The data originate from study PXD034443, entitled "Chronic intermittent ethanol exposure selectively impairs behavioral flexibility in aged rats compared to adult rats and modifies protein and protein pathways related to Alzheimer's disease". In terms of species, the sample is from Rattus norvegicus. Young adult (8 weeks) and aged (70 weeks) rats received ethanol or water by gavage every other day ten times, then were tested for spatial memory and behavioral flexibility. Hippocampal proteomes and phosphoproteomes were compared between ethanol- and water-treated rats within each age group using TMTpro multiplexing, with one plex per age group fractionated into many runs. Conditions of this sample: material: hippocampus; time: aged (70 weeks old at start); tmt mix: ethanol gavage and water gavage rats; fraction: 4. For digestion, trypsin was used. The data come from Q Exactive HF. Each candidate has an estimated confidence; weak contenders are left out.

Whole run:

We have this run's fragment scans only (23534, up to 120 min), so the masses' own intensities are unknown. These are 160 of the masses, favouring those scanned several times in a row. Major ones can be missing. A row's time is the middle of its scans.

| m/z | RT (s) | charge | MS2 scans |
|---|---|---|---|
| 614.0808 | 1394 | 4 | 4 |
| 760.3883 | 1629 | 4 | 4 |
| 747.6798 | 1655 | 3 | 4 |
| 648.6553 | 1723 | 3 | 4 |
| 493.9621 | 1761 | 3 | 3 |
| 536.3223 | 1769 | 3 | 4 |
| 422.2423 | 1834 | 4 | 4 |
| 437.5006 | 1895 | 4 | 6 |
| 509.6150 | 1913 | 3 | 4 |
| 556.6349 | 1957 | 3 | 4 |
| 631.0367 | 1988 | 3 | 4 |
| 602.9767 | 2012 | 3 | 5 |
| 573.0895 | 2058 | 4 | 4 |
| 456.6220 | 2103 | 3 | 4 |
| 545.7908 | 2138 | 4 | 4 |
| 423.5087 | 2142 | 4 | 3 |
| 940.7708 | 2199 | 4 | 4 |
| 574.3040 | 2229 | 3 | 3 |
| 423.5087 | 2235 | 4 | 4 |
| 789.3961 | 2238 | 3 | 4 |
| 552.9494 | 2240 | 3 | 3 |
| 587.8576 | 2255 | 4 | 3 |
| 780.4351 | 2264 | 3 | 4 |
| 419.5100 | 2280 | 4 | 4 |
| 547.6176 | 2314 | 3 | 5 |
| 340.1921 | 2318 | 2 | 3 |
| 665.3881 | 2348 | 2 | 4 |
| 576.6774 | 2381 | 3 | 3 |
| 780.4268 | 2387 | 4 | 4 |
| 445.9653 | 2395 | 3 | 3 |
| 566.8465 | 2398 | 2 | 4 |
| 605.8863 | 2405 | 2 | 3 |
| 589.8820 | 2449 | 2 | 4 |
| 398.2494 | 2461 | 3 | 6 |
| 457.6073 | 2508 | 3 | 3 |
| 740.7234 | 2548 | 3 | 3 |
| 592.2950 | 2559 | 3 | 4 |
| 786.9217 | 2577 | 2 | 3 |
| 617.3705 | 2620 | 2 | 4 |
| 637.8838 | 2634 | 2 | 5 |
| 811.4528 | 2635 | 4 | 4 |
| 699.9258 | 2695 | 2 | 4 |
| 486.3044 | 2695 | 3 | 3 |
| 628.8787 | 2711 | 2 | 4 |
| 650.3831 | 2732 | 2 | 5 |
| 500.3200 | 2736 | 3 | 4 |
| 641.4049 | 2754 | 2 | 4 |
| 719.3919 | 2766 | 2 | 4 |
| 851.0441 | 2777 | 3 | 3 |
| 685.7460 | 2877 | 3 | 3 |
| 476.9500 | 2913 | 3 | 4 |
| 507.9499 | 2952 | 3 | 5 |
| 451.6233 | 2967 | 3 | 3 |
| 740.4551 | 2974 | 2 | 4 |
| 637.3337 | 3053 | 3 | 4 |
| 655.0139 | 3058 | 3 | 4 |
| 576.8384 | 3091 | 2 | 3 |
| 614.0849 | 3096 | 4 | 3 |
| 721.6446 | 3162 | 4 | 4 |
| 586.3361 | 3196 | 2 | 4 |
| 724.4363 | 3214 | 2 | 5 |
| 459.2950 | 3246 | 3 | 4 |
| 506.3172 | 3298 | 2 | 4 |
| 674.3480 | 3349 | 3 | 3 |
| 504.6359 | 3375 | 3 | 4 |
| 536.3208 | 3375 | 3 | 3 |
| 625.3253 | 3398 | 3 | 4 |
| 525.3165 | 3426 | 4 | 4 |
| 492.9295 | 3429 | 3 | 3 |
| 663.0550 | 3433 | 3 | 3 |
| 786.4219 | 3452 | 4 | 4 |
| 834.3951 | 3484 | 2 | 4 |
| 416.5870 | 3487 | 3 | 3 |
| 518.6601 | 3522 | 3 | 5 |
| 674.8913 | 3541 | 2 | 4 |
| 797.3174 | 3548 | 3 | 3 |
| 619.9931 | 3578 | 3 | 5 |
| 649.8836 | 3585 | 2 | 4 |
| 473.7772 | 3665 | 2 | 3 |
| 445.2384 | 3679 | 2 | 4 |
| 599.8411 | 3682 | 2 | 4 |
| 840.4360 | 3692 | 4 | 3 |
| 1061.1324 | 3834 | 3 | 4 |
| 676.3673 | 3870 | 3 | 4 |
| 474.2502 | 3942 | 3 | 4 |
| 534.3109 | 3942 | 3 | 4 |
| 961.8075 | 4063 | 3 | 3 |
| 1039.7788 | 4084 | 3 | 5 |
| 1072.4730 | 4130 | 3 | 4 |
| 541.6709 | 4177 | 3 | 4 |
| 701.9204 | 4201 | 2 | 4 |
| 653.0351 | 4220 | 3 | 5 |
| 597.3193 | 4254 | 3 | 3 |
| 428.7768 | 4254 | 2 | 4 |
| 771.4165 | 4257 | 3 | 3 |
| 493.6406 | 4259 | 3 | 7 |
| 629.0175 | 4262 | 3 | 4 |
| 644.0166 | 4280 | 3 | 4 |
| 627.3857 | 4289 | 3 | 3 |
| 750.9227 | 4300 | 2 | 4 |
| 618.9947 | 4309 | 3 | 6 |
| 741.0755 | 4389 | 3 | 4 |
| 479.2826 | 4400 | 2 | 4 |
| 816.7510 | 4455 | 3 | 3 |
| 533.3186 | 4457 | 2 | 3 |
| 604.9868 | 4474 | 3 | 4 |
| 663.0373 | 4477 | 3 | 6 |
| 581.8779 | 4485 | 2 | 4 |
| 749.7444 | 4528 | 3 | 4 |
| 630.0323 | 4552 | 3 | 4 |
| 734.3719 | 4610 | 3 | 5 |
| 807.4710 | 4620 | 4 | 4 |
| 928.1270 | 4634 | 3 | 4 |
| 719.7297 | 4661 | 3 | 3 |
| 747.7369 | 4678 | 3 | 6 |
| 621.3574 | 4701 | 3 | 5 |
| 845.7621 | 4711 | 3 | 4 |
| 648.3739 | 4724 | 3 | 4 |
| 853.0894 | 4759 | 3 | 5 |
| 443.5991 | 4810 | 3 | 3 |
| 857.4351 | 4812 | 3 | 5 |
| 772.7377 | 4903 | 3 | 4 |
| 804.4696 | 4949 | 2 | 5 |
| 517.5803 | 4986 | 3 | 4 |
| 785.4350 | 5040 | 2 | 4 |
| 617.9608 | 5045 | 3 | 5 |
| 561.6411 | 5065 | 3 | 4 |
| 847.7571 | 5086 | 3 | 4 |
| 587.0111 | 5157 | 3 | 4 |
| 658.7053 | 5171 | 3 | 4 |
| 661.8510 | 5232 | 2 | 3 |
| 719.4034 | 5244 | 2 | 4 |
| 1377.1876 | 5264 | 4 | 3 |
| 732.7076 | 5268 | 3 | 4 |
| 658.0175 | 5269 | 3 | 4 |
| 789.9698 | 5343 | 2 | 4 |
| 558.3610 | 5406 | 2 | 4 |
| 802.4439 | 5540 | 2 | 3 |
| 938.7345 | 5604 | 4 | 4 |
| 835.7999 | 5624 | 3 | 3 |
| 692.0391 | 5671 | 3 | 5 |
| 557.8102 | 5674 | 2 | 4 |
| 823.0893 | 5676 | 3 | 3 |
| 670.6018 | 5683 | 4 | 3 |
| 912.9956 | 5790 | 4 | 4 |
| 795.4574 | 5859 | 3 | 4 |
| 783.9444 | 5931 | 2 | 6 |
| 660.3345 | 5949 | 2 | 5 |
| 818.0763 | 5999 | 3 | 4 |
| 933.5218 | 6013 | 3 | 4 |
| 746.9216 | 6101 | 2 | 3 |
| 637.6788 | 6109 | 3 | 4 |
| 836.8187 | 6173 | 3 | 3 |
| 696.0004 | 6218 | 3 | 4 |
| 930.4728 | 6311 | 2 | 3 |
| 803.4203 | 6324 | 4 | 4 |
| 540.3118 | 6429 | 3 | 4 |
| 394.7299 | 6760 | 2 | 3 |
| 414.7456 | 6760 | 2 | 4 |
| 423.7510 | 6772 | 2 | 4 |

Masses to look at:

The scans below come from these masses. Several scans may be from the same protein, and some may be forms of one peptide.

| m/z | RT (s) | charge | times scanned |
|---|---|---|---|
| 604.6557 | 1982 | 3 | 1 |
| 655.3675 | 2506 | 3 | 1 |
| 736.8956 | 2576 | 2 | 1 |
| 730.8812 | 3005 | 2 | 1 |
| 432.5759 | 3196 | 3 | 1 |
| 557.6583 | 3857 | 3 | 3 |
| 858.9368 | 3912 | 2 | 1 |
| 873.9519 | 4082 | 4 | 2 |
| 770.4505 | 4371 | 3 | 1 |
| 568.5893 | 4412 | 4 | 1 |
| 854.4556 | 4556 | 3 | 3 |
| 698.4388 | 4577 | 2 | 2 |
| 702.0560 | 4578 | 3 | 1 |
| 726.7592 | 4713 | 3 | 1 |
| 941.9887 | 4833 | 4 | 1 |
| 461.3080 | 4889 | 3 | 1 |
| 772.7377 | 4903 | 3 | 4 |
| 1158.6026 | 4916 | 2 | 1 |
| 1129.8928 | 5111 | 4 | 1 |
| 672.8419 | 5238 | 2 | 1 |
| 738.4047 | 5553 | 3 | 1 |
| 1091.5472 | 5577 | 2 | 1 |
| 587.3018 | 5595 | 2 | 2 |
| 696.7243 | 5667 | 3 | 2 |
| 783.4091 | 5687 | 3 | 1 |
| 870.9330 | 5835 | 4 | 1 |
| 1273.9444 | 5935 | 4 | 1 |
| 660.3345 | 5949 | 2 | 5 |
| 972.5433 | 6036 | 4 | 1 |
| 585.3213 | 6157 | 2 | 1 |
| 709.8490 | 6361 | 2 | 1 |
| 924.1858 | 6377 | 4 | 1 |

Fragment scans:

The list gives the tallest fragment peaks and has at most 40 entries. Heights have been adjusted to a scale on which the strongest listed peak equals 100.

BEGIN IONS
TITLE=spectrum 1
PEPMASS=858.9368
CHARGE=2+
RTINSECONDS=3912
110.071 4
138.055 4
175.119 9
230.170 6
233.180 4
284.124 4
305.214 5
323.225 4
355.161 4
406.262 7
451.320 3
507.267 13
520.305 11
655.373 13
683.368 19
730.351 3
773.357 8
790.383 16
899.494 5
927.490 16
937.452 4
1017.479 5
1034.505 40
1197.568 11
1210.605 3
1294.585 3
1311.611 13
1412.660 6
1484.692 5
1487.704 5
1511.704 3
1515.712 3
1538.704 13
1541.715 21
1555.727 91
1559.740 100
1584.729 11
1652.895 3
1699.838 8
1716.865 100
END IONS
Potential peptides:
1. (tmtpro)-TNYPFPGEAFNR: near certain
Source protein: Glycogen debranching enzyme (Agl, A6HVA9)
Ion assignments: 175.119 -> y1, 284.124 -> internal PGE, 305.214 -> whole tag, 355.161 -> internal PGEA, 406.262 -> b1, 507.267 -> y4, 520.305 -> b2, 655.373 -> a3, 683.368 -> b3, 773.357 -> y7-17, 790.383 -> y7, 899.494 -> a5, 927.490 -> b5, 937.452 -> y8, 1017.479 -> y9-17, 1034.505 -> y9, 1197.568 -> y10, 1210.605 -> b8, 1294.585 -> y11-17, 1311.611 -> y11, 1716.865 -> p

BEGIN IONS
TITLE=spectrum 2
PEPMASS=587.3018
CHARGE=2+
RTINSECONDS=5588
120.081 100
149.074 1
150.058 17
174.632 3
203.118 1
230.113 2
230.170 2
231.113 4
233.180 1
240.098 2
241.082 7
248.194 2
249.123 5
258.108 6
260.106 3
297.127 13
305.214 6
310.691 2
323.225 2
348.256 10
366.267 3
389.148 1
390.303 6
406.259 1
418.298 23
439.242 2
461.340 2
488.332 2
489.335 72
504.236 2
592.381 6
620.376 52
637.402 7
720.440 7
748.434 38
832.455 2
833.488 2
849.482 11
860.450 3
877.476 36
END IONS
Potential peptides:
1. (tmtpro)-LAMQEFM: near certain
Source protein: Gamma-enolase (Eno2, P07323) (or a close relative)
Ion assignments: 120.081 -> immonium F, 150.058 -> y1, 230.113 -> internal QE-28, 240.098 -> internal QE-18, 258.108 -> internal QE, 260.106 -> internal MQ, 297.127 -> y2, 305.214 -> whole tag, 389.148 -> internal MQE, 390.303 -> a1, 418.298 -> b1, 461.340 -> a2, 489.335 -> b2, 592.381 -> a3, 620.376 -> b3, 720.440 -> a4, 748.434 -> b4, 849.482 -> a5, 860.450 -> b5-17, 877.476 -> b5

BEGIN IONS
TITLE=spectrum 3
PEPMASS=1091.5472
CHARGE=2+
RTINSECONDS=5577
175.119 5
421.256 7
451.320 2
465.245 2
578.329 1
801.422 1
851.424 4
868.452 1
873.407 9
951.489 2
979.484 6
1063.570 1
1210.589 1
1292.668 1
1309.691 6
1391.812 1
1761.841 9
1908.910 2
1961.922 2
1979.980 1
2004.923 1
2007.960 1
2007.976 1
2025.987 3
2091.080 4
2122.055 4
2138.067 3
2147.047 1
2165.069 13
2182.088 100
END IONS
Potential peptides:
1. (tmtpro)-C(cam)ITGDQLGALYQDFVR + a sodium ion in place of a proton (+21.982 Da) (site open): toss-up
Source protein: Gamma-enolase (Eno2, P07323), if the peptide is right
Ion assignments: 175.119 -> y1, 421.256 -> y3, 465.245 -> b1, 578.329 -> b2, 873.407 -> b5, 1292.668 -> y11-17, 1309.691 -> y11, 1761.841 -> b13, 1908.910 -> b14, 1979.980 -> a15, 2007.976 -> b15, 2182.088 -> p

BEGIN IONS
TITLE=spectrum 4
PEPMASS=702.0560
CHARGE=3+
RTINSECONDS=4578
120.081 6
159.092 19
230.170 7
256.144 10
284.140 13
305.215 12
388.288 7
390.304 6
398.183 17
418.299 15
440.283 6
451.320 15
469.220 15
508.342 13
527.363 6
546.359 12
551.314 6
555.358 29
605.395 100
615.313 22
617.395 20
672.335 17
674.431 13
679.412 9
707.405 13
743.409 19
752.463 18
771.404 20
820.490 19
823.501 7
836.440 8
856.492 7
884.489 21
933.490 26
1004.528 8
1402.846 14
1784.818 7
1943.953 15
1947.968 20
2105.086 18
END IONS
Potential peptides:
1. (tmtpro)-M(ox)YGVLPWNAFPGK(tmtpro): near certain
Source protein: Myelin proteolipid protein (Plp1, P60203)
Ion assignments: 120.081 -> immonium F, 159.092 -> immonium W, 256.144 -> internal PW-28, 284.140 -> internal PW, 305.215 -> whole tag, 398.183 -> internal PWN, 451.320 -> y1, 469.220 -> internal PWNA, 508.342 -> y2, 551.314 -> b2-64, 605.395 -> y3, 615.313 -> b2, 672.335 -> b3, 707.405 -> b4-64, 743.409 -> a4, 752.463 -> y4, 771.404 -> b4, 820.490 -> b5-64, 823.501 -> y5, 856.492 -> a5, 884.489 -> b5

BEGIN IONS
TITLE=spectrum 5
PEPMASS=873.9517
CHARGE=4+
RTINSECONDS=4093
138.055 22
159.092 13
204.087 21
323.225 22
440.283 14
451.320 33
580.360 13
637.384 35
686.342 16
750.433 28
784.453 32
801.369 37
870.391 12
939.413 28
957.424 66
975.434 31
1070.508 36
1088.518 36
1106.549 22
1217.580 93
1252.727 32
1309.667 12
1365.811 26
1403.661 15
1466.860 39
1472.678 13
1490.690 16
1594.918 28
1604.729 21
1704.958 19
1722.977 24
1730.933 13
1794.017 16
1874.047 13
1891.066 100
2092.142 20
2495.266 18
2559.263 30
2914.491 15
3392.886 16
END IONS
Potential peptides: none found

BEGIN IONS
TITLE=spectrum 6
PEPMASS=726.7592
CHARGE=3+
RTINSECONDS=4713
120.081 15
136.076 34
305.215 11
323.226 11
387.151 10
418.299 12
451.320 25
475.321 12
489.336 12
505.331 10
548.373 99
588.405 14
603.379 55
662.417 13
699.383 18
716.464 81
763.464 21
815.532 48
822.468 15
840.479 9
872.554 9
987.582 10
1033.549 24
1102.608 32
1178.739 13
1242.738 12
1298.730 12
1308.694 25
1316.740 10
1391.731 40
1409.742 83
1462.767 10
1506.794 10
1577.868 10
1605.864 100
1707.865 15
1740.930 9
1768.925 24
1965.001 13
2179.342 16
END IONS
Potential peptides:
1. (tmtpro)-GIQIVGDDLTVTNPK(tmtpro): near certain
Source protein: Gamma-enolase (Eno2, P07323)
Ion assignments: 305.215 -> whole tag, 387.151 -> internal VGDD, 451.320 -> y1, 475.321 -> b2, 548.373 -> y2, 603.379 -> b3, 662.417 -> y3, 716.464 -> b4, 763.464 -> y4, 815.532 -> b5, 872.554 -> b6, 987.582 -> b7, 1102.608 -> b8, 1298.730 -> b10-18, 1316.740 -> b10

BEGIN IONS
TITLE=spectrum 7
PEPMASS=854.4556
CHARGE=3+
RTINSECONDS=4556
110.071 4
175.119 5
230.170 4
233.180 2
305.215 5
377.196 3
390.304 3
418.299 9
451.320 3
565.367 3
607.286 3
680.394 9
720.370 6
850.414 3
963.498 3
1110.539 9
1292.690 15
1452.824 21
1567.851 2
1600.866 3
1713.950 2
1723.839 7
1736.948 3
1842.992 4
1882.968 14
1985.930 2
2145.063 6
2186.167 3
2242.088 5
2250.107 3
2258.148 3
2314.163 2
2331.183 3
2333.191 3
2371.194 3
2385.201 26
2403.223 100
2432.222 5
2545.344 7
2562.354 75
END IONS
Potential peptides:
1. (tmtpro)-LFDSNNDGK(tmtpro)LELTEMAR: very likely
Source protein: Calbindin (Calb1, P07171)
Ion assignments: 175.119 -> y1, 305.215 -> whole tag, 377.196 -> y3, 390.304 -> a1, 418.299 -> b1, 565.367 -> b2, 607.286 -> y5, 680.394 -> b3, 720.370 -> y6, 1110.539 -> b7

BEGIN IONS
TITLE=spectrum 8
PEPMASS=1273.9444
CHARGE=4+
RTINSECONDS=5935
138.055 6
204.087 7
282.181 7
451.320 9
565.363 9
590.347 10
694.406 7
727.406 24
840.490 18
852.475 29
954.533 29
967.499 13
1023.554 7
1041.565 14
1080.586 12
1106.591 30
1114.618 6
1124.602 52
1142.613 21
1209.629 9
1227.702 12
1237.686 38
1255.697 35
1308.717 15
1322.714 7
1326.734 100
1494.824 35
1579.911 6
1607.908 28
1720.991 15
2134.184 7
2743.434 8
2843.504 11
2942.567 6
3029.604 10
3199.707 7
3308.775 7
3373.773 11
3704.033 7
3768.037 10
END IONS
Potential peptides:
1. (tmtpro)-AVDHINSTIAPALISSGLSVVEQEK(tmtpro)LDNLM(ox)LELDGTENK(tmtpro): near certain
Source protein: Gamma-enolase (Eno2, P07323)
Ion assignments: 282.181 -> internal IAP, 451.320 -> y1, 565.363 -> y2, 590.347 -> b3, 694.406 -> y3, 727.406 -> b4, 840.490 -> b5, 852.475 -> y5, 954.533 -> b6, 967.499 -> y6, 1023.554 -> b7-18, 1041.565 -> b7, 1080.586 -> y7, 1114.618 -> a8, 1124.602 -> b8-18, 1142.613 -> b8, 1209.629 -> y8, 1227.702 -> a9, 1237.686 -> b9-18, 1255.697 -> b9, 1308.717 -> b10-18, 1322.714 -> y9, 1326.734 -> b10, 1494.824 -> b12, 1579.911 -> a13, 1607.908 -> b13, 1720.991 -> b14, 2134.184 -> b19-18, 2743.434 -> y18, 3308.775 -> y25-64

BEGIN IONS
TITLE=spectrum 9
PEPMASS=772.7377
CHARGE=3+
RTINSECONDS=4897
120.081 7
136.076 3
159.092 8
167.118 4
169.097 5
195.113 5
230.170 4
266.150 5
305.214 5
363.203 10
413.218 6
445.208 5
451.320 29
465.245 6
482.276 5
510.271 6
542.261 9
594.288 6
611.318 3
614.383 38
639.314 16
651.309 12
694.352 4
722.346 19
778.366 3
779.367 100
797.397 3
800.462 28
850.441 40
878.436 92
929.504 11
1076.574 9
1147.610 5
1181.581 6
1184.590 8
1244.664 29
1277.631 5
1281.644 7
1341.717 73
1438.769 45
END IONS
Potential peptides:
1. (tmtpro)-C(cam)EGAGVPPPAFEWYK(tmtpro): near certain
Source protein: Neuronal growth regulator 1 (Negr1, Q9Z0J8)
Ion assignments: 120.081 -> immonium F, 136.076 -> immonium Y, 159.092 -> immonium W, 167.118 -> internal PP-28, 169.097 -> internal PA, 195.113 -> internal PP, 266.150 -> internal PPA, 305.214 -> whole tag, 363.203 -> internal PPPA, 413.218 -> internal PPAF, 445.208 -> internal PAFE, 451.320 -> y1, 465.245 -> b1, 510.271 -> internal PPPAF, 542.261 -> internal PPAFE, 594.288 -> b2, 614.383 -> y2, 639.314 -> internal PPPAFE, 651.309 -> b3, 694.352 -> a4, 722.346 -> b4, 779.367 -> b5, 800.462 -> y3, 850.441 -> a6, 878.436 -> b6, 929.504 -> y4, 1076.574 -> y5, 1147.610 -> y6, 1244.664 -> y7, 1341.717 -> y8, 1438.769 -> y9

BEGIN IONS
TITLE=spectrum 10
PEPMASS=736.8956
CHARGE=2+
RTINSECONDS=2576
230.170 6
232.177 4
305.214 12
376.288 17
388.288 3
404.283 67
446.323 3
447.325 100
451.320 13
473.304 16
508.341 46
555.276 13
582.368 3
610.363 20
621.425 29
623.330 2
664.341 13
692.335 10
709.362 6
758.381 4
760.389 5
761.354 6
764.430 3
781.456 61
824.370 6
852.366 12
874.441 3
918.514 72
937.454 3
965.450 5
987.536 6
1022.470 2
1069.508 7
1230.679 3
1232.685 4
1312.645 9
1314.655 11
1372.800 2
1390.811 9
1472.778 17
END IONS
Potential peptides:
1. (tmtpro)-VC(triox)HC(cam)LGK(tmtpro): very likely
Source protein: Myelin proteolipid protein (Plp1, P60203)
Ion assignments: 305.214 -> whole tag, 376.288 -> a1, 404.283 -> b1, 451.320 -> y1, 508.341 -> y2, 555.276 -> b2, 621.425 -> y3, 664.341 -> a3, 692.335 -> b3, 764.430 -> y4-17, 781.456 -> y4, 824.370 -> a4, 852.366 -> b4, 918.514 -> y5, 937.454 -> a5, 965.450 -> b5, 1022.470 -> b6, 1069.508 -> y6, 1472.778 -> p

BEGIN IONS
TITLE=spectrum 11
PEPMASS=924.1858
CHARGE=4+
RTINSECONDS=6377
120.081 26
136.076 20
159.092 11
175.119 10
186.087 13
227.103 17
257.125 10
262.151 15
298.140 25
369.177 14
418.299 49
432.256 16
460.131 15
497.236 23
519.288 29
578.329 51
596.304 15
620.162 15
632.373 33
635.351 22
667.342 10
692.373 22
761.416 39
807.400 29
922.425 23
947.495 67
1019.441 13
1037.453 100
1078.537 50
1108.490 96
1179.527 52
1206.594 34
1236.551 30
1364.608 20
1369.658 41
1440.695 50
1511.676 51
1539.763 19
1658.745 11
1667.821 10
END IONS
Potential peptides:
1. (tmtpro)-LC(cam)GGDDDAAGQFFPEAAQVAYQMWELSAVSR: near certain
Source protein: Annexin A6 (Anxa6, P48037)
Ion assignments: 120.081 -> immonium F, 136.076 -> immonium Y, 159.092 -> immonium W, 175.119 -> y1, 186.087 -> internal GQ, 227.103 -> internal PE, 257.125 -> internal AGQ, 262.151 -> y2, 298.140 -> internal PEA, 369.177 -> internal PEAA, 418.299 -> b1, 432.256 -> y4, 497.236 -> internal PEAAQ, 519.288 -> y5, 578.329 -> b2, 596.304 -> internal PEAAQV, 632.373 -> y6, 635.351 -> b3, 692.373 -> b4, 761.416 -> y7, 807.400 -> b5, 922.425 -> b6, 947.495 -> y8, 1019.441 -> b7-18, 1037.453 -> b7, 1078.537 -> y9, 1108.490 -> b8, 1179.527 -> b9, 1206.594 -> y10, 1236.551 -> b10, 1364.608 -> b11, 1369.658 -> y11, 1440.695 -> y12, 1511.676 -> b12, 1539.763 -> y13, 1658.745 -> b13, 1667.821 -> y14

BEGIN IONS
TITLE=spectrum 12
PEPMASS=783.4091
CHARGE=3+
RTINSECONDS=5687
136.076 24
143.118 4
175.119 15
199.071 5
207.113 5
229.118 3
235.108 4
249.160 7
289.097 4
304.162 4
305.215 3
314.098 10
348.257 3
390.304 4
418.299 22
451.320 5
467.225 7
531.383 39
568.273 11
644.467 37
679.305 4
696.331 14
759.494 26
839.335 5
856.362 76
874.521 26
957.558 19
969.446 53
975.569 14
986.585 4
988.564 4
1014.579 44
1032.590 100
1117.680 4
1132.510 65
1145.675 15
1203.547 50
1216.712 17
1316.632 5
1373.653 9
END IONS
Potential peptides:
1. (tmtpro)-ILLDDTGLAYIC(cam)QTYER: near certain
Source protein: CCR4-NOT transcription complex subunit 9 (Cnot9, Q5PQL2)
Ion assignments: 136.076 -> immonium Y, 175.119 -> y1, 207.113 -> internal AY-28, 229.118 -> internal LD, 235.108 -> internal AY, 289.097 -> internal C(cam)Q, 304.162 -> y2, 305.215 -> whole tag, 390.304 -> a1, 418.299 -> b1, 467.225 -> y3, 531.383 -> b2, 568.273 -> y4, 644.467 -> b3, 679.305 -> y5-17, 696.331 -> y5, 759.494 -> b4, 839.335 -> y6-17, 856.362 -> y6, 874.521 -> b5, 957.558 -> b6-18, 969.446 -> y7, 975.569 -> b6, 1014.579 -> b7-18, 1032.590 -> b7, 1117.680 -> a8, 1132.510 -> y8, 1145.675 -> b8, 1203.547 -> y9, 1216.712 -> b9, 1316.632 -> y10, 1373.653 -> y11

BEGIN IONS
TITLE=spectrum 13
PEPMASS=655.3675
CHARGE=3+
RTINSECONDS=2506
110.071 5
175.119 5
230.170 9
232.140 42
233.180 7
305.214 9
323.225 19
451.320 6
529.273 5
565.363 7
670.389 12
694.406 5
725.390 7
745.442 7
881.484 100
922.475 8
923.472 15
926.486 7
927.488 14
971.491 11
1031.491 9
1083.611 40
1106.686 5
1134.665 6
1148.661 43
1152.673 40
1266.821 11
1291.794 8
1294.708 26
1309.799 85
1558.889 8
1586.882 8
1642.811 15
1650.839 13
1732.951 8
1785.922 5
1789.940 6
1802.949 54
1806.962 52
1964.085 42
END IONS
Potential peptides:
1. (tmtpro)-AC(cam)K(tmtpro)DPNPIIDGR: very likely
Source protein: RNA-binding protein 24 (Rbm24, M0R7T6)
Ion assignments: 175.119 -> y1, 232.140 -> y2, 305.214 -> whole tag, 670.389 -> y6, 881.484 -> y8, 1083.611 -> b4, 1294.708 -> b6, 1732.951 -> b10, 1964.085 -> p

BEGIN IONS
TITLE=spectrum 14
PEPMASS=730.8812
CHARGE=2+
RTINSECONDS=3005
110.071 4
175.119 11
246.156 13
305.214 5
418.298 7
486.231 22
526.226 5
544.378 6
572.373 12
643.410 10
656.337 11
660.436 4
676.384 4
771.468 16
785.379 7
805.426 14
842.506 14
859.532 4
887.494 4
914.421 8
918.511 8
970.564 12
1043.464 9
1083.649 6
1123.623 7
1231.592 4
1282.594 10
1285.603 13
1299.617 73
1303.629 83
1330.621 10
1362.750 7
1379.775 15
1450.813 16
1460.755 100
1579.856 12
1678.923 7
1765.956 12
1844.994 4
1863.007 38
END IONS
Potential peptides:
1. (tmtpro)-IEEELGE(-h2o)EAR: toss-up
2. (tmtpro)-IEEELGEE(-h2o)AR: toss-up
Source protein: Gamma-enolase (Eno2, P07323)
Ion assignments (first sequence): 175.119 -> y1, 246.156 -> y2, 305.214 -> whole tag, 418.298 -> b1, 486.231 -> y4, 526.226 -> y5-17, 656.337 -> y6, 676.384 -> b3, 785.379 -> y7, 805.426 -> b4, 914.421 -> y8, 918.511 -> b5, 1043.464 -> y9, 1460.755 -> p

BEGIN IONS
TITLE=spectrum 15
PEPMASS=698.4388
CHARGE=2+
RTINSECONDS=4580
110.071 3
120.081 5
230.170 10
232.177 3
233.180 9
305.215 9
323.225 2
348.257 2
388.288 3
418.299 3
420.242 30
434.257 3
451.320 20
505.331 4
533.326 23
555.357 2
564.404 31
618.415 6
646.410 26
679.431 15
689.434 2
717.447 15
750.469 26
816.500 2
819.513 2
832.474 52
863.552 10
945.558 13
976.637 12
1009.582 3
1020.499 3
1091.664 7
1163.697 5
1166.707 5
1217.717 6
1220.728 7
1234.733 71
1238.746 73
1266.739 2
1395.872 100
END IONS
Potential peptides:
1. (tmtpro)-DLIADLK(tmtpro): near certain
Source protein: Annexin A6 (Anxa6, P48037)
Ion assignments: 305.215 -> whole tag, 420.242 -> b1, 451.320 -> y1, 505.331 -> a2, 533.326 -> b2, 564.404 -> y2, 618.415 -> a3, 646.410 -> b3, 679.431 -> y3, 689.434 -> p-18^2, 717.447 -> b4, 750.469 -> y4, 832.474 -> b5, 863.552 -> y5, 945.558 -> b6, 976.637 -> y6, 1395.872 -> p

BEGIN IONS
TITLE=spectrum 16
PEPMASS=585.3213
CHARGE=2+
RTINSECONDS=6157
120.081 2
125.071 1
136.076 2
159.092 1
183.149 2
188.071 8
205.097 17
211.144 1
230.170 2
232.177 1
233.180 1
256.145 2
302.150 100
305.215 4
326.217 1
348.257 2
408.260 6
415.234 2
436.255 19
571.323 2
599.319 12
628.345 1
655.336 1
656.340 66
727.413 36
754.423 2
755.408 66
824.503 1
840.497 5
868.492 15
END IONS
Potential peptides:
1. (tmtpro)-MYGVLPW: near certain
Source protein: Myelin proteolipid protein (Plp1, P60203)
Ion assignments: 136.076 -> immonium Y, 159.092 -> immonium W, 183.149 -> internal LP-28, 205.097 -> y1, 211.144 -> internal LP, 302.150 -> y2, 305.215 -> whole tag, 408.260 -> a1, 415.234 -> y3, 436.255 -> b1, 571.323 -> y5, 599.319 -> b2, 628.345 -> a3, 656.340 -> b3, 727.413 -> a4, 755.408 -> b4, 840.497 -> a5, 868.492 -> b5

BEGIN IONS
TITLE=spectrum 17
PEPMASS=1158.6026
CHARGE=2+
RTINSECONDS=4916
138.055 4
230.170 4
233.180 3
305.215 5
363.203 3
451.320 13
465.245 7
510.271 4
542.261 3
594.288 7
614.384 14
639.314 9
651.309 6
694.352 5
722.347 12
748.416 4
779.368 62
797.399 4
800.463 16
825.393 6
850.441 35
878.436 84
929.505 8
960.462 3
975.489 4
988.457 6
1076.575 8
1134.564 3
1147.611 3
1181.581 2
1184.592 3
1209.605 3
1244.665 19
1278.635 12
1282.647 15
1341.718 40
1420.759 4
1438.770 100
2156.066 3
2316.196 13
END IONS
Same neutral mass as scan 9, at another charge and at about the same time. Shared peaks include that scan's y2, y3, y4, y5, y6, y7, y8 and y9.
Potential peptides:
1. (tmtpro)-C(cam)EGAGVPPPAFEWYK(tmtpro): near certain
Source protein: Neuronal growth regulator 1 (Negr1, Q9Z0J8)
Ion assignments: 305.215 -> whole tag, 363.203 -> internal PPPA, 451.320 -> y1, 465.245 -> b1, 510.271 -> internal PPPAF, 542.261 -> internal PPAFE, 594.288 -> b2, 614.384 -> y2, 639.314 -> internal PPPAFE, 651.309 -> b3, 694.352 -> a4, 722.347 -> b4, 779.368 -> b5, 800.463 -> y3, 850.441 -> a6, 878.436 -> b6, 929.505 -> y4, 975.489 -> b7, 1076.575 -> y5, 1147.611 -> y6, 1244.665 -> y7, 1341.718 -> y8, 1420.759 -> y9-18, 1438.770 -> y9, 2316.196 -> p

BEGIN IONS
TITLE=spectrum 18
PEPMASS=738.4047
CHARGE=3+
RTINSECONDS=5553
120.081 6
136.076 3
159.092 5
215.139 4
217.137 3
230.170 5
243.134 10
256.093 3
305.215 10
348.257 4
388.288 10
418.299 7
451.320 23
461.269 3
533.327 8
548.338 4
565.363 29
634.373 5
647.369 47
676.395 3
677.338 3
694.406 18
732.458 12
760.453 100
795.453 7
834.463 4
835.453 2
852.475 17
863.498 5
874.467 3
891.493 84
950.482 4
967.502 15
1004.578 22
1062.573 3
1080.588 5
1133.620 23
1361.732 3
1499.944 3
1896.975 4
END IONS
Compared with scan 8, this peptide measures about 2879.56 Da lighter. Recurring here: scan 8's y1, y2, y3, y5, y6 and y7.
Potential peptides:
1. (tmtpro)-LDNLMLELDGTENK(tmtpro): near certain
Source protein: Gamma-enolase (Eno2, P07323)
Ion assignments: 215.139 -> internal LE-28, 243.134 -> internal LE, 305.215 -> whole tag, 418.299 -> b1, 451.320 -> y1, 533.327 -> b2, 548.338 -> y2-17, 565.363 -> y2, 647.369 -> b3, 676.395 -> y3-18, 694.406 -> y3, 732.458 -> a4, 760.453 -> b4, 795.453 -> y4, 834.463 -> y5-18, 835.453 -> y5-17, 852.475 -> y5, 863.498 -> a5, 874.467 -> b5-17, 891.493 -> b5, 950.482 -> y6-17, 967.502 -> y6, 1004.578 -> b6, 1062.573 -> y7-18, 1080.588 -> y7, 1133.620 -> b7, 1361.732 -> b9

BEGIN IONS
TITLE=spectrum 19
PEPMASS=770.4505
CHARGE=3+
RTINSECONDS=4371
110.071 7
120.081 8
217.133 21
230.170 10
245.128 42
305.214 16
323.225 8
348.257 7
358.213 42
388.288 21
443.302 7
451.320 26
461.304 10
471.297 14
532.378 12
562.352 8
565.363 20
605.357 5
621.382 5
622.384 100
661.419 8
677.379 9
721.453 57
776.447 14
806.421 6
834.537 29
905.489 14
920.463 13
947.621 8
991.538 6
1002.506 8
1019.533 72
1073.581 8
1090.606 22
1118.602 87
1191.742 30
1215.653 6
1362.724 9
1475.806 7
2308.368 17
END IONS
Potential peptides:
1. VK(tmtpro)EDENVPFLLVGNK(tmtpro): near certain
Source protein: Ras-related protein Ral-A (Rala, P63322)
Ion assignments: 120.081 -> immonium F, 217.133 -> internal PF-28, 245.128 -> internal PF, 305.214 -> whole tag, 358.213 -> internal PFL, 451.320 -> y1, 471.297 -> internal PFLL, 532.378 -> b2, 562.352 -> internal K(tmtpro)E, 565.363 -> y2, 605.357 -> y3-17, 622.384 -> y3, 661.419 -> b3, 677.379 -> internal K(tmtpro)ED, 721.453 -> y4, 776.447 -> b4, 806.421 -> internal K(tmtpro)EDE, 834.537 -> y5, 905.489 -> b5, 947.621 -> y6, 991.538 -> a6, 1002.506 -> b6-17, 1019.533 -> b6, 1090.606 -> a7, 1118.602 -> b7, 1191.742 -> y8, 1215.653 -> b8, 1362.724 -> b9, 1475.806 -> b10

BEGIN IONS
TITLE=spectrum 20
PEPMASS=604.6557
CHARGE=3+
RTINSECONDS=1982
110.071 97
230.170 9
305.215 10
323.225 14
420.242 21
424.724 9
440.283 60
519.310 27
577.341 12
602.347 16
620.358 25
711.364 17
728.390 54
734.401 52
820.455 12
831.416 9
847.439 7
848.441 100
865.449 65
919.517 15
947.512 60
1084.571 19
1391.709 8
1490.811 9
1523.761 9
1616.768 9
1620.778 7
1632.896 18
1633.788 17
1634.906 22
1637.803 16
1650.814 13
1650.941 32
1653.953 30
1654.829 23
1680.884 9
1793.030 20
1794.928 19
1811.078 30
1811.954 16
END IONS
Potential peptides: no confident match

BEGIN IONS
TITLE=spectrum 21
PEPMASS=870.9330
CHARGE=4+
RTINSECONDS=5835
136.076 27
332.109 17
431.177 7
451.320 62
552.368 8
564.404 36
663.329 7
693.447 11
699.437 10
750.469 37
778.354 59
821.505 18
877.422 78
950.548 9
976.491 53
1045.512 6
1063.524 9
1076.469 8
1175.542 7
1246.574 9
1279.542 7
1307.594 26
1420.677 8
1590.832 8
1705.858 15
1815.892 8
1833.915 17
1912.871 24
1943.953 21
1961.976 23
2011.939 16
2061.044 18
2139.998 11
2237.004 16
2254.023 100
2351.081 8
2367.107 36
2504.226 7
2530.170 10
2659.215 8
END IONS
Potential peptides: no peptide assigned

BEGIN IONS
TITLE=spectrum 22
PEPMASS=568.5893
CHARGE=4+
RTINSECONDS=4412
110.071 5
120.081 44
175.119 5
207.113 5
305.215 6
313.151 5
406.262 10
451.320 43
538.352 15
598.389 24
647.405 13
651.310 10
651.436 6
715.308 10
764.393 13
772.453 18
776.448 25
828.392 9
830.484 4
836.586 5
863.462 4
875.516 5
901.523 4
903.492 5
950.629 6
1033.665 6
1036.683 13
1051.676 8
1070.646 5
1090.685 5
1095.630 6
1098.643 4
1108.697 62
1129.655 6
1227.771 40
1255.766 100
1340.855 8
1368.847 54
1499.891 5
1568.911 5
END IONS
Potential peptides:
1. (tmtpro)-K(tmtpro)VNTGFLMSSFK(tmtpro): near certain
Source protein: Arpin (Arpin, A6JC74)
Ion assignments: 120.081 -> immonium F, 305.215 -> whole tag, 451.320 -> y1, 598.389 -> y2, 772.453 -> y4, 836.586 -> b2, 903.492 -> y5, 950.629 -> b3, 1033.665 -> b4-18, 1051.676 -> b4, 1090.685 -> b5-18, 1108.697 -> b5, 1227.771 -> a6, 1255.766 -> b6, 1340.855 -> a7, 1368.847 -> b7, 1499.891 -> b8, 1568.911 -> b9-18

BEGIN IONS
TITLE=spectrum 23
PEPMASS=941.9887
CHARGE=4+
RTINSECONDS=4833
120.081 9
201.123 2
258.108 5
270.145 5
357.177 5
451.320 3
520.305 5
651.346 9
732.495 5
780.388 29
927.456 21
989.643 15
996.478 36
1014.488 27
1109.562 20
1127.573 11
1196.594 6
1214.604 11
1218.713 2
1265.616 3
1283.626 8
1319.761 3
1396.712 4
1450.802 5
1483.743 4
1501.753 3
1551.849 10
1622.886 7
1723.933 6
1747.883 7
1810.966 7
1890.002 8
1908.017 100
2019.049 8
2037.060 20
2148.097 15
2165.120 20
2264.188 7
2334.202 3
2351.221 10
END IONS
Potential peptides:
1. (tmtpro)-SQMEFSISSLSVQEPSTATMTNDTRPLAK(tmtpro): near certain
Source protein: Similar to human chromosome 1 open reading frame 198 (C19h1orf198, D3ZY47)
Ion assignments: 120.081 -> immonium F, 201.123 -> internal SI, 258.108 -> internal QE, 357.177 -> internal VQE, 451.320 -> y1, 520.305 -> b2, 651.346 -> b3, 732.495 -> y4, 780.388 -> b4, 927.456 -> b5, 989.643 -> y6, 996.478 -> b6-18, 1014.488 -> b6, 1109.562 -> b7-18, 1127.573 -> b7, 1196.594 -> b8-18, 1214.604 -> b8, 1218.713 -> y8, 1283.626 -> b9-18, 1319.761 -> y9, 1396.712 -> b10-18, 1450.802 -> y10, 1483.743 -> b11-18, 1501.753 -> b11, 1551.849 -> y11, 1622.886 -> y12, 1723.933 -> y13, 1810.966 -> y14, 1890.002 -> y15-18, 1908.017 -> y15, 2019.049 -> y16-18, 2037.060 -> y16, 2148.097 -> y17-17, 2165.120 -> y17, 2264.188 -> y18, 2334.202 -> y19-17, 2351.221 -> y19

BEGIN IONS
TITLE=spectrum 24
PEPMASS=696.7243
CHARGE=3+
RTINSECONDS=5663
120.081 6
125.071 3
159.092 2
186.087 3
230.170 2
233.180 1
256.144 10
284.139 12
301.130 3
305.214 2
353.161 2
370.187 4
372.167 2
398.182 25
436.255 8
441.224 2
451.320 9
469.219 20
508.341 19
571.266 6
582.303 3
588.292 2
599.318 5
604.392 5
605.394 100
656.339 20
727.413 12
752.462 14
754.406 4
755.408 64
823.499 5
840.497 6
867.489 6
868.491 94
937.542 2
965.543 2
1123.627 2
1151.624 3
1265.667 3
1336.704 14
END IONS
Against scan 4, this peptide measures about 16.00 Da lighter. The peaks in common include scan 4's y1, y2, y3, y4 and y5. Shifted by that mass: scan 4's b2 to 599.318, b3 to 656.339, b4 to 755.408, b5 to 868.491.
Potential peptides:
1. (tmtpro)-MYGVLPWNAFPGK(tmtpro): near certain
Source protein: Myelin proteolipid protein (Plp1, P60203)
Ion assignments: 120.081 -> immonium F, 159.092 -> immonium W, 186.087 -> internal NA, 256.144 -> internal PW-28, 284.139 -> internal PW, 301.130 -> internal WN, 305.214 -> whole tag, 372.167 -> internal WNA, 398.182 -> internal PWN, 436.255 -> b1, 451.320 -> y1, 469.219 -> internal PWNA, 508.341 -> y2, 599.318 -> b2, 605.394 -> y3, 656.339 -> b3, 727.413 -> a4, 752.462 -> y4, 755.408 -> b4, 823.499 -> y5, 840.497 -> a5, 868.491 -> b5, 937.542 -> y6, 965.543 -> b6, 1123.627 -> y7, 1151.624 -> b7, 1265.667 -> b8, 1336.704 -> b9

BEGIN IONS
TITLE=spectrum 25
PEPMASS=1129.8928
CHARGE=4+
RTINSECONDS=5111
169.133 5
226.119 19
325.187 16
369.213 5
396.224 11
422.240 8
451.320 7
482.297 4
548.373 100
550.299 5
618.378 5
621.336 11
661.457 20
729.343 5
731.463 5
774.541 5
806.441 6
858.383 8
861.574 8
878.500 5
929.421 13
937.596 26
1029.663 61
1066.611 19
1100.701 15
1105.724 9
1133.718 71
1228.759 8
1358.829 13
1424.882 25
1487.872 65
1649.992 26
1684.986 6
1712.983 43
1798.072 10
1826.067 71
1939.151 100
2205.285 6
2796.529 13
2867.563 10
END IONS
Potential peptides:
1. (tmtpro)-EAK(tmtpro)PVPQEPQILPSVSTEQEAPQPVQAPASLLPK(tmtpro): near certain
Source protein: Similar to human chromosome 1 open reading frame 198 (C19h1orf198, D3ZY47)
Ion assignments: 226.119 -> internal PQ, 325.187 -> internal VPQ, 369.213 -> internal PASL, 396.224 -> internal PVQA, 422.240 -> internal PVPQ, 451.320 -> y1, 482.297 -> internal PASLL, 548.373 -> y2, 550.299 -> internal PQPVQ, 621.336 -> internal PQPVQA, 661.457 -> y3, 774.541 -> y4, 861.574 -> y5, 937.596 -> b3, 1029.663 -> y7, 1100.701 -> y8, 1105.724 -> a5, 1133.718 -> b5, 1228.759 -> y9, 1358.829 -> b7, 1424.882 -> y11, 1487.872 -> b8, 1649.992 -> y13, 1684.986 -> a10, 1712.983 -> b10, 1798.072 -> a11, 1826.067 -> b11, 1939.151 -> b12, 2205.285 -> b15-17, 2796.529 -> b20, 2867.563 -> b21

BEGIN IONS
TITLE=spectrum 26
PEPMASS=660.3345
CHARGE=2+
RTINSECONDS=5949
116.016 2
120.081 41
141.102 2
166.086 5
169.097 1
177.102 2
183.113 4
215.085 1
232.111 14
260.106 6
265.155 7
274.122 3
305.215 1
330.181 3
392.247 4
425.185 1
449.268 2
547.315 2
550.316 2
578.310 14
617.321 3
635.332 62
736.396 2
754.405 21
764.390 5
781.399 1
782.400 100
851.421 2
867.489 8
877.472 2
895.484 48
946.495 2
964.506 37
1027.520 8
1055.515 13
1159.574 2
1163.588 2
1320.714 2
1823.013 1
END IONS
Potential peptides:
1. (tmtpro)-SGEGFLC(cam)VF: near certain
Source protein: Ras-related protein Ral-A (Rala, P63322)
Ion assignments: 120.081 -> immonium F, 166.086 -> y1, 232.111 -> internal C(cam)V-28, 260.106 -> internal C(cam)V, 265.155 -> y2, 274.122 -> internal LC(cam), 305.215 -> whole tag, 392.247 -> b1, 425.185 -> y3, 449.268 -> b2, 550.316 -> a3, 578.310 -> b3, 617.321 -> b4-18, 635.332 -> b4, 754.405 -> a5, 764.390 -> b5-18, 782.400 -> b5, 867.489 -> a6, 877.472 -> b6-18, 895.484 -> b6, 1027.520 -> a7, 1055.515 -> b7

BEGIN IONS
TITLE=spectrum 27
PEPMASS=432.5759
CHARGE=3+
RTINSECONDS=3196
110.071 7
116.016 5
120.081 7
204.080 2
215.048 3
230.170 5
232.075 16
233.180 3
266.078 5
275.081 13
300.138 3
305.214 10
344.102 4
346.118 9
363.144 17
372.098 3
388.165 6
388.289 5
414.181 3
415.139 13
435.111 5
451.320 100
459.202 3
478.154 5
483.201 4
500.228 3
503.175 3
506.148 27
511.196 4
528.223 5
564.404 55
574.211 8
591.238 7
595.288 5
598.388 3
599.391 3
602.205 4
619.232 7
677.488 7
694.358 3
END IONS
Potential peptides:
1. AC(cam)NC(cam)LLLK(tmtpro): near certain
Source protein: Gamma-enolase (Eno2, P07323) (or a close relative)
Ion assignments: 204.080 -> a2, 232.075 -> b2, 275.081 -> internal C(cam)N, 305.214 -> whole tag, 346.118 -> b3, 388.165 -> internal NC(cam)L, 435.111 -> internal C(cam)NC(cam), 451.320 -> y1, 478.154 -> a4, 506.148 -> b4, 564.404 -> y2, 591.238 -> a5, 602.205 -> b5-17, 619.232 -> b5, 677.488 -> y3

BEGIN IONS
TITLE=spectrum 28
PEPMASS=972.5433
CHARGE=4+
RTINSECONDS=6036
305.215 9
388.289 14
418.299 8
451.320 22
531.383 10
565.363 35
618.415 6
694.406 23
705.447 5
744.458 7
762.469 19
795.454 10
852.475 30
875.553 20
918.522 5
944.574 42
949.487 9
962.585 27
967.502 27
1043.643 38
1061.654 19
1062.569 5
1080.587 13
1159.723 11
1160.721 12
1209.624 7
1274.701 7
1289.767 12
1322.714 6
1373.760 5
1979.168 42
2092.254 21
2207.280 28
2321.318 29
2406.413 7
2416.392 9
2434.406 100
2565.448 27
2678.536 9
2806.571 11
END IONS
Relative to scan 18, the neutral mass is about 1673.95 Da heavier. Shared peaks include that scan's b1, y1, y2, y3, y4, y5, y6 and y7. Moved by the same mass: scan 18's b2 to 2207.280 (b15 here), b3 to 2321.318 (b16 here), b4 to 2434.406 (b17 here), b5 to 2565.448 (b18 here), b6 to 2678.536 (b19 here).
Potential peptides:
1. (tmtpro)-LISSGLSVVEQEK(tmtpro)LDNLMLELDGTENK(tmtpro): near certain
Source protein: Gamma-enolase (Eno2, P07323)
Ion assignments: 305.215 -> whole tag, 418.299 -> b1, 451.320 -> y1, 531.383 -> b2, 565.363 -> y2, 618.415 -> b3, 694.406 -> y3, 705.447 -> b4, 744.458 -> b5-18, 762.469 -> b5, 795.454 -> y4, 852.475 -> y5, 875.553 -> b6, 944.574 -> b7-18, 949.487 -> y6-18, 962.585 -> b7, 967.502 -> y6, 1043.643 -> b8-18, 1061.654 -> b8, 1062.569 -> y7-18, 1080.587 -> y7, 1160.721 -> b9, 1209.624 -> y8, 1289.767 -> b10, 1322.714 -> y9, 1979.168 -> b13, 2092.254 -> b14, 2207.280 -> b15, 2321.318 -> b16, 2406.413 -> a17, 2416.392 -> b17-18, 2434.406 -> b17, 2565.448 -> b18, 2678.536 -> b19

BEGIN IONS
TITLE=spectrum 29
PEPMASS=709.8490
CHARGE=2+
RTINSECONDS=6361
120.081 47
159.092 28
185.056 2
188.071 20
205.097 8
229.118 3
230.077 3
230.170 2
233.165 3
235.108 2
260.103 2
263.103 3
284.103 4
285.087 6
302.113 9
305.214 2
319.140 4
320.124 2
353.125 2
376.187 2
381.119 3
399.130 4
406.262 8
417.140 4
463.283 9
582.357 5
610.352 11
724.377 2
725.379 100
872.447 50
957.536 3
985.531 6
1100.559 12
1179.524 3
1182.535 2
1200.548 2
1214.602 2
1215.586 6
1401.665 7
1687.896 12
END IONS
Potential peptides:
1. (tmtpro)-TGFDFLDNW: near certain
Source protein: Similar to human chromosome 1 open reading frame 198 (C19h1orf198, D3ZY47)
Ion assignments: 120.081 -> immonium F, 159.092 -> immonium W, 205.097 -> y1, 229.118 -> internal LD, 230.077 -> internal DN, 235.108 -> internal FD-28, 263.103 -> internal FD, 302.113 -> y2-17, 305.214 -> whole tag, 319.140 -> y2, 320.124 -> internal GFD, 376.187 -> internal DFL, 406.262 -> b1, 417.140 -> y3-17, 463.283 -> b2, 582.357 -> a3, 610.352 -> b3, 725.379 -> b4, 872.447 -> b5, 957.536 -> a6, 985.531 -> b6, 1100.559 -> b7, 1214.602 -> b8

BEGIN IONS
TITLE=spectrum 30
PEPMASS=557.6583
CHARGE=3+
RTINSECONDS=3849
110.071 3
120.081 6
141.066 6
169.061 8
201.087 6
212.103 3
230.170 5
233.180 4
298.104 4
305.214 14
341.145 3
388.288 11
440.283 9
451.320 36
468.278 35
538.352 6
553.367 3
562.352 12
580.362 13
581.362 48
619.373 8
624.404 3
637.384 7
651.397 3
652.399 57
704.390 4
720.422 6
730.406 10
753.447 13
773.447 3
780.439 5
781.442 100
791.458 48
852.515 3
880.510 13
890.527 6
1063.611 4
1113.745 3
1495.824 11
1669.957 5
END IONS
Potential peptides: no peptide assigned

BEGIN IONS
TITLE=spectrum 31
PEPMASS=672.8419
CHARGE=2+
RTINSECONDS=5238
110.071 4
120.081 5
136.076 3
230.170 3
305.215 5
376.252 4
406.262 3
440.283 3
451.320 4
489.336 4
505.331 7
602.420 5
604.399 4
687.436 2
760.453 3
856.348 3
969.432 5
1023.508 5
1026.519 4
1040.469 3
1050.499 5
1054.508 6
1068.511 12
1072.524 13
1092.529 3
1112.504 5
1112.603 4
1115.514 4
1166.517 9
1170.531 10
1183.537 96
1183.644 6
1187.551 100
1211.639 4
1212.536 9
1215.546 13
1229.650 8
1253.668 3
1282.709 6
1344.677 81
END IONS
Potential peptides:
1. (tmtpro)-ALLALC(cam)GGED, carrying a sodium ion in place of a proton (+21.982 Da) at an undetermined site: toss-up
Source protein: Annexin A6 (Anxa6, P48037), if the peptide is right
Ion assignments: 305.215 -> whole tag, 376.252 -> b1, 489.336 -> b2, 602.420 -> b3, 856.348 -> y8, 969.432 -> y9, 1183.644 -> a9, 1211.639 -> b9, 1344.677 -> p

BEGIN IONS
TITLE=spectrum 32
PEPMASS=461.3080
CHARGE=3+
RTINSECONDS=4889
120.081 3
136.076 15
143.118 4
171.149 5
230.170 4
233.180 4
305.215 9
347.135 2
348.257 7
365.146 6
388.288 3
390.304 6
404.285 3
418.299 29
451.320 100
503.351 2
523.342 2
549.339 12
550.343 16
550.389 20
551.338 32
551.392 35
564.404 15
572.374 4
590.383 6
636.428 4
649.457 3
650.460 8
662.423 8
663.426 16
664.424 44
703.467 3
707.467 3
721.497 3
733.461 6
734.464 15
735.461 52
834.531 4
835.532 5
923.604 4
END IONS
Potential peptides:
1. (tmtpro)-LMLAVVK(tmtpro): near certain
Source protein: Annexin A6 (Anxa6, P48037)
Ion assignments: 305.215 -> whole tag, 390.304 -> a1, 418.299 -> b1, 451.320 -> y1, 549.339 -> b2, 550.389 -> y2, 649.457 -> y3, 662.423 -> b3, 703.467 -> y4-17, 733.461 -> b4

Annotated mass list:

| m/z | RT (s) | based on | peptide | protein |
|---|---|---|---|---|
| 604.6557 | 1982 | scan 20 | unknown | - |
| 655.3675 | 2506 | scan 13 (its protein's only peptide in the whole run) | (tmtpro)-AC(cam)K(tmtpro)DPNPIIDGR | Rbm24 (rests on one peptide) |
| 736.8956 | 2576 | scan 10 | (tmtpro)-VC(triox)HC(cam)LGK(tmtpro) | Plp1 |
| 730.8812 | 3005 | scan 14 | (tmtpro)-IEEELGE(-h2o)EAR (site uncertain) | Eno2 |
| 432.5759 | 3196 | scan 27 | AC(cam)NC(cam)LLLK(tmtpro) | Eno2 (or a close relative) |
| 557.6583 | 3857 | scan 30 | unknown | - |
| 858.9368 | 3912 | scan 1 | (tmtpro)-TNYPFPGEAFNR | Agl |
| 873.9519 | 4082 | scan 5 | unknown | - |
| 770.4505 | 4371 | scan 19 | VK(tmtpro)EDENVPFLLVGNK(tmtpro) | Rala |
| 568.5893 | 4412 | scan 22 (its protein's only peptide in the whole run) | (tmtpro)-K(tmtpro)VNTGFLMSSFK(tmtpro) | Arpin (rests on one peptide) |
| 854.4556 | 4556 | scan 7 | (tmtpro)-LFDSNNDGK(tmtpro)LELTEMAR | Calb1 |
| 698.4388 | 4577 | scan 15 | (tmtpro)-DLIADLK(tmtpro) | Anxa6 |
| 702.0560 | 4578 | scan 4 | (tmtpro)-M(ox)YGVLPWNAFPGK(tmtpro) | Plp1 |
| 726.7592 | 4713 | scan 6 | (tmtpro)-GIQIVGDDLTVTNPK(tmtpro) | Eno2 |
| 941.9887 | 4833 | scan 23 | (tmtpro)-SQMEFSISSLSVQEPSTATMTNDTRPLAK(tmtpro) | C19h1orf198 |
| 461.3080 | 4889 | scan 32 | (tmtpro)-LMLAVVK(tmtpro) | Anxa6 |
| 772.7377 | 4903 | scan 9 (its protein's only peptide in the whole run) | (tmtpro)-C(cam)EGAGVPPPAFEWYK(tmtpro) | Negr1 (rests on one peptide) |
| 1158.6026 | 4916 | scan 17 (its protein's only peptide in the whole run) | (tmtpro)-C(cam)EGAGVPPPAFEWYK(tmtpro) | Negr1 (rests on one peptide) |
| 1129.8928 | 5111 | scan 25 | (tmtpro)-EAK(tmtpro)PVPQEPQILPSVSTEQEAPQPVQAPASLLPK(tmtpro) | C19h1orf198 |
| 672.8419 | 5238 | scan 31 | (tmtpro)-ALLALC(cam)GGED plus a sodium ion in place of a proton (+21.982 Da), site not determined (only a guess) | Anxa6, if the peptide is right |
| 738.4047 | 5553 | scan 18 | (tmtpro)-LDNLMLELDGTENK(tmtpro) | Eno2 |
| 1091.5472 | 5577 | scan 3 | (tmtpro)-C(cam)ITGDQLGALYQDFVR, carrying a sodium ion in place of a proton (+21.982 Da) at an undetermined site (only a guess) | Eno2, if the peptide is right |
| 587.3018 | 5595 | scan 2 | (tmtpro)-LAMQEFM | Eno2 (or a close relative) |
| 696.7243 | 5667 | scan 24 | (tmtpro)-MYGVLPWNAFPGK(tmtpro) | Plp1 |
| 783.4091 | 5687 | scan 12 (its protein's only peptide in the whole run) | (tmtpro)-ILLDDTGLAYIC(cam)QTYER | Cnot9 (rests on one peptide) |
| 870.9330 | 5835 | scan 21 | unknown | - |
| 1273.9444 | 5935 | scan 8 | (tmtpro)-AVDHINSTIAPALISSGLSVVEQEK(tmtpro)LDNLM(ox)LELDGTENK(tmtpro) | Eno2 |
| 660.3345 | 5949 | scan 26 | (tmtpro)-SGEGFLC(cam)VF | Rala |
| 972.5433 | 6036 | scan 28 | (tmtpro)-LISSGLSVVEQEK(tmtpro)LDNLMLELDGTENK(tmtpro) | Eno2 |
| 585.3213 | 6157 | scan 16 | (tmtpro)-MYGVLPW | Plp1 |
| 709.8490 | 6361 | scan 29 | (tmtpro)-TGFDFLDNW | C19h1orf198 |
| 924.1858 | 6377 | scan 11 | (tmtpro)-LC(cam)GGDDDAAGQFFPEAAQVAYQMWELSAVSR | Anxa6 |

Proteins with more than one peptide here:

- Scans 2, 6, 8, 14, 18, 27 and 28: 7 peptides of Gamma-enolase (Eno2, P07323). These scans cover residues 65-103, 163-169, 312-326, 336-343 and 413-422 of its 434 residues. 2 of the peptides could also come from a close relative. Scan 3 may belong here too.
- Scans 4, 10, 16 and 24: 3 peptides of Myelin proteolipid protein (Plp1, P60203). These scans cover residues 138-144 and 206-218 of its 277 residues.
- Scans 11, 15 and 32: 3 peptides of Annexin A6 (Anxa6, P48037). These scans cover residues 69-75, 241-247 and 320-350 of its 673 residues. Scan 31 may belong here too.
- Scans 19 and 26: 2 peptides of Ras-related protein Ral-A (Rala, P63322). These scans cover residues 85-93 and 114-128 of its 206 residues.
- Scans 23, 25 and 29: 3 peptides of Similar to human chromosome 1 open reading frame 198 (C19h1orf198, D3ZY47). These scans cover residues 130-158, 239-272 and 316-324 of its 324 residues.